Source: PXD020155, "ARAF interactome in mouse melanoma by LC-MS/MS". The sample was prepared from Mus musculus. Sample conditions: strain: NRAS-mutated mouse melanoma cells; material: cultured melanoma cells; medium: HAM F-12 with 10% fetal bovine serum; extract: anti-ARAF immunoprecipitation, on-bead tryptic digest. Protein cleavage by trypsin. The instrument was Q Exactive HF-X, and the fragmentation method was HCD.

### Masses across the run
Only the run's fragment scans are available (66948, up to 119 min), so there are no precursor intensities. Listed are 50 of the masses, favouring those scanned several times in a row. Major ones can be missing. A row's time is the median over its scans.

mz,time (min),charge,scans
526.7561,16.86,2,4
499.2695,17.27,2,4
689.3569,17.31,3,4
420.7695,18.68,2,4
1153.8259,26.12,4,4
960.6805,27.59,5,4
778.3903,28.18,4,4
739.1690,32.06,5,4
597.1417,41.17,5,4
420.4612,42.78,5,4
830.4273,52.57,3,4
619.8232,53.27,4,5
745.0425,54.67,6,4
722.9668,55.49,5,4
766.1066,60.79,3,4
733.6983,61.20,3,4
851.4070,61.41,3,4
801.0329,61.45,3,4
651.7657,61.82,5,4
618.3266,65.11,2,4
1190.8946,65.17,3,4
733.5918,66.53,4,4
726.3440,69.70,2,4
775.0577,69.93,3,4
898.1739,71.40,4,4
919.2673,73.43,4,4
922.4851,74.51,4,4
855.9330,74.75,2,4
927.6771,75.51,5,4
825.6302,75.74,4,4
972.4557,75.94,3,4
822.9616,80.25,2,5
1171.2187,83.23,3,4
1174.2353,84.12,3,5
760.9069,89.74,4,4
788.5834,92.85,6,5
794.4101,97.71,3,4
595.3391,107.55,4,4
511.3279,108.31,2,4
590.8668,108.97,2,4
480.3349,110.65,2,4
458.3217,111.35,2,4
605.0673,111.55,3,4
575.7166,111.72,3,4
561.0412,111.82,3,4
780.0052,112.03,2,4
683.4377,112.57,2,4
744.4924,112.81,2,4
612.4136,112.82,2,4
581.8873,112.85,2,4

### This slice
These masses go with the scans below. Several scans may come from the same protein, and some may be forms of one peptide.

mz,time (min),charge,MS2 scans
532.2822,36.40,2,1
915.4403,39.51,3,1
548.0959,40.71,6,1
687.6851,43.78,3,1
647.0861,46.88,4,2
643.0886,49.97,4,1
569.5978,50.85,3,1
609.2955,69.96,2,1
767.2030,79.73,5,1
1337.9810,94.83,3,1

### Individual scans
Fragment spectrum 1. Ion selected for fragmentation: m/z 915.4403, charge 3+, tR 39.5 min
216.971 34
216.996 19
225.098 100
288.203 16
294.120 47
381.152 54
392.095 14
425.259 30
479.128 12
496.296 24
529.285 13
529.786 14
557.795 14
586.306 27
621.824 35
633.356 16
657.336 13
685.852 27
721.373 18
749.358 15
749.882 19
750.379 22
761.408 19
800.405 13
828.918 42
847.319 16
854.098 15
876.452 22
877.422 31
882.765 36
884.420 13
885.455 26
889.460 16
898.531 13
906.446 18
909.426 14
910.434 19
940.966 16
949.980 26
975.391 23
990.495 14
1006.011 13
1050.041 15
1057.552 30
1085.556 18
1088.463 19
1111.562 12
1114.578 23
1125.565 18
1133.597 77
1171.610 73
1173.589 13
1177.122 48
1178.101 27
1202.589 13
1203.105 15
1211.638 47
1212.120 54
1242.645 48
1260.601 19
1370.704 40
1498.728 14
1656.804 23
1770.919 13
Labelled peaks:
b2: 225.10
y2: 288.20
b3-98: 294.12
b4-98: 381.15
b3: 392.10
y3: 425.26
b4: 479.13
y4: 496.30
y9(2+): 529.29
y9(2+) 13C: 529.79
y10(2+): 557.80
y11(2+): 586.31
y12(2+): 621.82
y5: 633.36
y13(2+): 657.34
y14(2+): 685.85
y15(2+): 721.37
b8-98: 749.36
y16(2+): 749.88
y16(2+) 13C: 750.38
y6: 761.41
y17(2+): 800.41
y18(2+): 828.92
b8: 847.32
y19-18(2+): 876.45
b9-98: 877.42
prec-98(3+): 882.77
y19(2+): 885.46
y7: 889.46
prec-18(3+): 909.43
y20-17(2+): 940.97
b9: 975.39
b10-98: 990.50
y9: 1057.55
b10: 1088.46
y10: 1114.58
y24(2+): 1133.60
y11: 1171.61
y25(2+): 1177.12
y26-98(2+): 1211.64
y12: 1242.65
y26(2+): 1260.60
y14: 1370.70
y18: 1656.80
ID: SHS(ph)SPASLQLGTGAGAAGGPAQQHAHLR [uncertain]; SHSS(ph)PASLQLGTGAGAAGGPAQQHAHLR [uncertain]
Source protein: WW domain-containing transcription regulator protein 1 (Wwtr1, Q9EPK5)

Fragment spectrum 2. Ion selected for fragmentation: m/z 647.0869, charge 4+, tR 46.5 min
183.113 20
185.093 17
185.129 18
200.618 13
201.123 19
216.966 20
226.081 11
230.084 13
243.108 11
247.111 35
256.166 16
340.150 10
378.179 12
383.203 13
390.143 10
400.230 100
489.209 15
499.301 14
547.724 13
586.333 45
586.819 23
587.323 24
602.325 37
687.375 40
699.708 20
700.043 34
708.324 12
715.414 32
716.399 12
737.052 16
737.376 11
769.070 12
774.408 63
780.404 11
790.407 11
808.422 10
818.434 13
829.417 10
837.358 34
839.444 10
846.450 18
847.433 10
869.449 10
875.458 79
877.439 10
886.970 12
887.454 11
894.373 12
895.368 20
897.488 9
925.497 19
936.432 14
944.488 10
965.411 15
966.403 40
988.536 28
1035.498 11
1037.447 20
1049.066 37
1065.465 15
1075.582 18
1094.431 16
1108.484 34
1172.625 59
Labelled peaks:
b2-64: 183.11
internal PS: 185.09
y3(2+): 200.62
internal SI: 201.12
internal NQ: 243.11
b2: 247.11
y3-17: 383.20
internal M(ox)NQ: 390.14
y3: 400.23
b4: 489.21
y4: 499.30
y5: 586.33
y11(2+): 586.82
y11(2+) 13C: 587.32
y6: 687.38
y19(3+): 699.71
y19(3+) 13C: 700.04
y7: 774.41
y21(3+): 780.40
y15(2+): 818.43
y22(3+): 829.42
b15-17(2+): 847.43
y8: 875.46
y16(2+): 886.97
y9: 988.54
b19-17(2+): 1035.50
y19(2+): 1049.07
y10: 1075.58
y11: 1172.63
ID: VM(ox)NQPLNHVNLHPSITSTSVPQR [secure]
Source protein: WW domain-containing transcription regulator protein 1 (Wwtr1, Q9EPK5)

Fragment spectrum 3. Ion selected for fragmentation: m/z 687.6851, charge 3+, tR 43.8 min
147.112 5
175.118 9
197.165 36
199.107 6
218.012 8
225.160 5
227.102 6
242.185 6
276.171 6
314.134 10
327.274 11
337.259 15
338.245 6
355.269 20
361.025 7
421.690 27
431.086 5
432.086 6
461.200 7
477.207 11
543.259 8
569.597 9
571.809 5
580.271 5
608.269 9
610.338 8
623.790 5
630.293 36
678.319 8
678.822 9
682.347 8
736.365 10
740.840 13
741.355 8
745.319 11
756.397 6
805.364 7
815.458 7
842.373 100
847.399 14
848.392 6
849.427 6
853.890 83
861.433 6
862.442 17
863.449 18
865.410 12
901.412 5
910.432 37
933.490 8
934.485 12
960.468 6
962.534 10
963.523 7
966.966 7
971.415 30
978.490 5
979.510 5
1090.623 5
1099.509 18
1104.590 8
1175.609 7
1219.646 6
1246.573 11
Labelled peaks:
y1: 175.12
internal PE-28: 199.11
b2-17: 225.16
internal PE: 227.10
b2: 242.19
internal FK: 276.17
internal PES: 314.13
a3: 327.27
b3-18: 337.26
b3-17: 338.25
b3: 355.27
y8(2+): 421.69
internal PESF: 461.20
y9-18(2+): 477.21
y5: 543.26
y15(3+): 569.60
internal PESFF: 608.27
b10(2+): 610.34
y11(2+): 623.79
y6: 630.29
internal PESFFK: 736.37
y13(2+): 740.84
y7: 745.32
y14(2+): 805.36
b7: 815.46
y8: 842.37
y15(2+): 853.89
y16(2+): 910.43
b8: 962.53
y17(2+): 966.97
y9: 971.42
b9: 1090.62
y10: 1099.51
y11: 1246.57
ID: KILPESFFKEPDSGSHSR [secure]
Source protein: WW domain-containing transcription regulator protein 1 (Wwtr1, Q9EPK5)

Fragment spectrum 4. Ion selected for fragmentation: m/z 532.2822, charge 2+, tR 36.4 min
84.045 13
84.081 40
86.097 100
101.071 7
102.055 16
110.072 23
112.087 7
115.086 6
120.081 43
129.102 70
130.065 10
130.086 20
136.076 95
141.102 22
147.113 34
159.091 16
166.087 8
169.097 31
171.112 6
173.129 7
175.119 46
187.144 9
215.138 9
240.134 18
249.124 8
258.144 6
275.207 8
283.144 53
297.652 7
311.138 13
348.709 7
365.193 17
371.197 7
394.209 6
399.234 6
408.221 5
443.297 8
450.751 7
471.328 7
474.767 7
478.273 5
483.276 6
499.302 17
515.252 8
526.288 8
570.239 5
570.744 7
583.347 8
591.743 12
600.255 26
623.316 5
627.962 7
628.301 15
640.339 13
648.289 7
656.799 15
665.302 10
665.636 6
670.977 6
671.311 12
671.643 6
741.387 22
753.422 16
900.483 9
Labelled peaks:
imm. E-18: 84.05
imm. K-17: 84.08
imm. L/I: 86.10
imm. E: 102.06
imm. H: 110.07
imm. F: 120.08
y1-18: 129.10
y1-17: 130.09
imm. Y: 136.08
y1: 147.11
y2-18: 258.14
a2: 283.14
b2: 311.14
internal LNH: 365.19
y7(2+): 450.75
internal LNHI: 478.27
y4: 526.29
y5-17: 623.32
y5: 640.34
y6: 753.42
y7: 900.48
ID: YFLNHIEK [secure]
Source protein: WW domain-containing transcription regulator protein 1 (Wwtr1, Q9EPK5)

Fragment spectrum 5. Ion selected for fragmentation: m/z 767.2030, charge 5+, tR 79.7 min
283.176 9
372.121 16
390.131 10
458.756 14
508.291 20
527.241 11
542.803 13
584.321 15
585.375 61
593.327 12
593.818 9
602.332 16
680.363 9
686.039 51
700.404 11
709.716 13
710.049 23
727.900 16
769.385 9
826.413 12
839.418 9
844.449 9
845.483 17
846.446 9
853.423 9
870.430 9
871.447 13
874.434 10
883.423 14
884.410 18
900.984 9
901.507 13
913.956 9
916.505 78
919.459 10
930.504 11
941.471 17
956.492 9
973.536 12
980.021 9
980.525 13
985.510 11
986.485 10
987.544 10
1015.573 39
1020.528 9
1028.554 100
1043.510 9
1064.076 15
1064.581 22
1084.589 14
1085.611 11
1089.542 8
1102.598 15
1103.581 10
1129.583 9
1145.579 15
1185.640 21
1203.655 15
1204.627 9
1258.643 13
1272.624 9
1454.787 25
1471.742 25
Labelled peaks:
internal EEM-18: 372.12
internal EEM: 390.13
b8(2+): 458.76
b9(2+): 508.29
b10-18(2+): 542.80
y5: 585.38
b11-18(2+): 593.33
b11-17(2+): 593.82
b11(2+): 602.33
y20(3+): 686.04
y6: 700.40
y21(3+): 709.72
y21(3+) 13C: 710.05
y14(2+): 727.90
y24(3+): 839.42
b7: 845.48
b15(2+): 853.42
y17(2+): 900.98
b8: 916.51
y9-17: 956.49
y9: 973.54
y19(2+): 980.02
y19(2+) 13C: 980.53
b9: 1015.57
y20(2+): 1028.55
b20-17(2+): 1043.51
y21(2+): 1064.08
y21(2+) 13C: 1064.58
b10-18: 1084.59
b10: 1102.60
y22(2+): 1129.58
y11: 1145.58
b11-18: 1185.64
b11: 1203.66
y12: 1258.64
y14: 1454.79
ID: MLLRYPAAVSTLEEMAPGTAFKPVIGDSSVDPKNVK [probable]
Source protein: 2-oxoadipate dehydrogenase complex component E1 (Dhtkd1, A2ATU0)

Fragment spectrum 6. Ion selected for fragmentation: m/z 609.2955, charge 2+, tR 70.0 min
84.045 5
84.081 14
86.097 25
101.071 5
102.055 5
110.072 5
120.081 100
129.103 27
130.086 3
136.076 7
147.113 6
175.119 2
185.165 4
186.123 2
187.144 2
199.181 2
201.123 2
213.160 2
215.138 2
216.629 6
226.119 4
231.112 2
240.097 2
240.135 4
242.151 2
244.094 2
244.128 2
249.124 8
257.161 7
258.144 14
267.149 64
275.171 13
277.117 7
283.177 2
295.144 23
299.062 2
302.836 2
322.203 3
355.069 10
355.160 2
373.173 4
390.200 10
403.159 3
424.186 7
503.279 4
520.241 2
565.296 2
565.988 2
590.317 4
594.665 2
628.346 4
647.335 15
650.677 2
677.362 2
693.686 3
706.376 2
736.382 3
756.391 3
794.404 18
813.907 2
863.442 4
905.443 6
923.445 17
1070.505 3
Labelled peaks:
imm. E-18: 84.05
imm. K-17: 84.08
imm. L/I: 86.10
imm. Q: 101.07
imm. E: 102.06
imm. F: 120.08
y1-18: 129.10
y1-17: 130.09
y1: 147.11
internal SL: 201.12
internal DQ: 244.09
internal FE-28: 249.12
y2-18: 257.16
y2-17: 258.14
a2: 267.15
y2: 275.17
internal FE: 277.12
b2: 295.14
y3-17: 373.17
y3: 390.20
b3: 424.19
y4: 503.28
y5: 590.32
y6: 647.34
y7: 794.40
y8-18: 905.44
y8: 923.45
y9: 1070.51
ID: FFEFGSLDQK [secure]
Source protein: Pumilio homolog 2 (Pum2, Q80U58)

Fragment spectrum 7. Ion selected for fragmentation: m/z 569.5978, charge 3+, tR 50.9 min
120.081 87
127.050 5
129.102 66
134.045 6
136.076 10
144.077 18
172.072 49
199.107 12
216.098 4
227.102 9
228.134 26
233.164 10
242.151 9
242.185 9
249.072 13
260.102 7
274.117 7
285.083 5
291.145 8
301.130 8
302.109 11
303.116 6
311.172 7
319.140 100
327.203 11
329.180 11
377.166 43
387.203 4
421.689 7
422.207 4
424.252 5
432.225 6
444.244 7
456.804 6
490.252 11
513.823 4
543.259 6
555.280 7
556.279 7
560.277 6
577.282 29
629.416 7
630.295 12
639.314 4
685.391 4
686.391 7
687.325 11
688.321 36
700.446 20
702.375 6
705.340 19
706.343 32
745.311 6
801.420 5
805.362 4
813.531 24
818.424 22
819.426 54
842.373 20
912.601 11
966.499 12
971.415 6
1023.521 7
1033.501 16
Against scan 3, this peptide measures about 354.26 Da lighter. Shared peaks include scan 3's y5, y6, y7, y8, y8(2+), y9 and y14(2+).
Labelled peaks:
imm. F: 120.08
a2: 199.11
b2: 227.10
y8(2+): 421.69
y5: 543.26
y6: 630.30
y12-18(2+): 688.32
y7: 745.31
y14(2+): 805.36
y8: 842.37
y9: 971.42
ID: PESFFKEPDSGSHSR [probable]
Source protein: WW domain-containing transcription regulator protein 1 (Wwtr1, Q9EPK5)

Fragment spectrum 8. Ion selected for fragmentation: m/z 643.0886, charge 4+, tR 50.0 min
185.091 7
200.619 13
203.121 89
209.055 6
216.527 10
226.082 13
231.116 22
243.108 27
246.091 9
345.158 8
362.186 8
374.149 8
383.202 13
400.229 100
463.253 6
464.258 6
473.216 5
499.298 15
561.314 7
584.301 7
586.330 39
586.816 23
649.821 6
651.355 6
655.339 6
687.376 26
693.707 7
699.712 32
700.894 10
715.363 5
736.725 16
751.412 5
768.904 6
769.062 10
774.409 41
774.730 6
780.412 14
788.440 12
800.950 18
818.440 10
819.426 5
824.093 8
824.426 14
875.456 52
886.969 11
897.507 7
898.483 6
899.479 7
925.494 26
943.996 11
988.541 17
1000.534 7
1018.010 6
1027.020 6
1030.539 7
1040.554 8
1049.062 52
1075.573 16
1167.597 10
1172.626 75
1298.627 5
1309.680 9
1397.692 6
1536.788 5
Compared with scan 2, the neutral mass is about 15.99 Da lighter. Shared peaks include scan 2's y10, y11, y11(2+), y15(2+), y16(2+), y19(2+), y19(3+) and y21(3+). Shifted by that mass, divided by the ion's charge: scan 2's b2 to 231.12, b4 to 473.22, y22(3+) to 824.09.
Labelled peaks:
internal PS: 185.09
y3(2+): 200.62
a2: 203.12
b2: 231.12
internal NQ: 243.11
internal MN: 246.09
b3: 345.16
internal MNQ: 374.15
y3-17: 383.20
y3: 400.23
internal LNHV: 464.26
b4: 473.22
y4: 499.30
internal PLNHV: 561.31
y5: 586.33
y11(2+): 586.82
y12(2+): 655.34
y6: 687.38
y19(3+): 699.71
y14(2+): 768.90
y7: 774.41
y21(3+): 780.41
y15(2+): 818.44
y22(3+): 824.09
y22(3+) 13C: 824.43
y8: 875.46
y16(2+): 886.97
y17(2+): 944.00
y9: 988.54
y18(2+): 1000.53
b19-18(2+): 1027.02
y19-17(2+): 1040.55
y19(2+): 1049.06
y10: 1075.57
y11: 1172.63
y12: 1309.68
ID: VMNQPLNHVNLHPSITSTSVPQR [secure]
Source protein: WW domain-containing transcription regulator protein 1 (Wwtr1, Q9EPK5)

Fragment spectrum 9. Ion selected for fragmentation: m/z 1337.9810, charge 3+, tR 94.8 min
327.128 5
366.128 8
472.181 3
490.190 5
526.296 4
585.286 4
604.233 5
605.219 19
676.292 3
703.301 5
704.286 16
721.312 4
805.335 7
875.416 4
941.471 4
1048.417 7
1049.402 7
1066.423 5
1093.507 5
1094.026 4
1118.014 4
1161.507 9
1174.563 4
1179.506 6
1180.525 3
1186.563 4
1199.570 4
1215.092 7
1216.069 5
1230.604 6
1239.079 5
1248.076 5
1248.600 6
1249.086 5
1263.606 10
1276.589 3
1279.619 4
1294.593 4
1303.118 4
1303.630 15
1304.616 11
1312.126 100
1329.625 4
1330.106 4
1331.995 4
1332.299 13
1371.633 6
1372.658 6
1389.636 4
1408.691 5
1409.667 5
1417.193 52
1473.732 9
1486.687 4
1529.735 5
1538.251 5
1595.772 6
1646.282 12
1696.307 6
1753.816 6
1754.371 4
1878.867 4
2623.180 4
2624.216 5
Labelled peaks:
b3-17: 327.13
internal SYD: 366.13
b4-17: 490.19
y4: 526.30
b5-18: 604.23
b5-17: 605.22
b6-18: 703.30
b6-17: 704.29
b6: 721.31
b7-17: 805.34
b9-18: 1048.42
b9-17: 1049.40
b9: 1066.42
b10-18: 1161.51
b10: 1179.51
y19(2+): 1186.56
y20(2+): 1215.09
y21(2+): 1263.61
y22-18(2+): 1303.12
y22-17(2+): 1303.63
y22(2+): 1312.13
prec-17(3+): 1332.30
b12-18: 1371.63
b12: 1389.64
y24-17(2+): 1408.69
y24(2+): 1417.19
y25(2+): 1473.73
b13: 1486.69
y26-17(2+): 1529.74
y26(2+): 1538.25
y27(2+): 1595.77
y28(2+): 1646.28
ID: QQSYDVTDELPLPPGWEMTFTATGQRYFLNHIEK [probable]
Source protein: WW domain-containing transcription regulator protein 1 (Wwtr1, Q9EPK5)

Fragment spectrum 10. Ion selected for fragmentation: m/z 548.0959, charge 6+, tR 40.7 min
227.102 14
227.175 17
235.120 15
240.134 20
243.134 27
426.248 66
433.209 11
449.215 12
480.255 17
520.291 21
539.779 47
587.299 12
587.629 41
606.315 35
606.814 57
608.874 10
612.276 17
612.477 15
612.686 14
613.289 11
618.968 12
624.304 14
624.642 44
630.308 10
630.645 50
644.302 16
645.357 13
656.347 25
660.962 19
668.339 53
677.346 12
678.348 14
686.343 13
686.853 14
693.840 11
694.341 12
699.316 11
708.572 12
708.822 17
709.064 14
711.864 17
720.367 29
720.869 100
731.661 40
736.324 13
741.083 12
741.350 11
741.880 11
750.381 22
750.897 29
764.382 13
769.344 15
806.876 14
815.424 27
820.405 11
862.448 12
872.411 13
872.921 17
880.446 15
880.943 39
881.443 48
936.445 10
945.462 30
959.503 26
Labelled peaks:
b2: 227.18
y4: 426.25
y13-18(2+): 612.28
y20(3+): 660.96
y7: 677.35
b12-18(2+): 686.85
y21(3+): 699.32
y22(3+): 731.66
y8: 764.38
y16(2+): 806.88
ID: ILPESFFKEPDSGSHSRQSSTDSSGGHPGPR [probable]
Source protein: WW domain-containing transcription regulator protein 1 (Wwtr1, Q9EPK5)

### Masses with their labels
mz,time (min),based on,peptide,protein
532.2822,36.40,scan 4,YFLNHIEK,Wwtr1
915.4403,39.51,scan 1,SHS(ph)SPASLQLGTGAGAAGGPAQQHAHLR (site uncertain),Wwtr1
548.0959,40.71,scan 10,ILPESFFKEPDSGSHSRQSSTDSSGGHPGPR,Wwtr1
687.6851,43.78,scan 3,KILPESFFKEPDSGSHSR,Wwtr1
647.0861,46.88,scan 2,VM(ox)NQPLNHVNLHPSITSTSVPQR,Wwtr1
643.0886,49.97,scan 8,VMNQPLNHVNLHPSITSTSVPQR,Wwtr1
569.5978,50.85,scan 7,PESFFKEPDSGSHSR,Wwtr1
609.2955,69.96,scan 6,FFEFGSLDQK,Pum2
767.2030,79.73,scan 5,MLLRYPAAVSTLEEMAPGTAFKPVIGDSSVDPKNVK,Dhtkd1
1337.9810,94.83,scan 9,QQSYDVTDELPLPPGWEMTFTATGQRYFLNHIEK,Wwtr1

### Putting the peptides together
- Scans 1, 2, 3, 4, 7, 8, 9 and 10: 7 peptides of WW domain-containing transcription regulator protein 1 (Wwtr1, Q9EPK5). These scans cover residues 46-77, 87-148 and 158-180 of its 395 residues.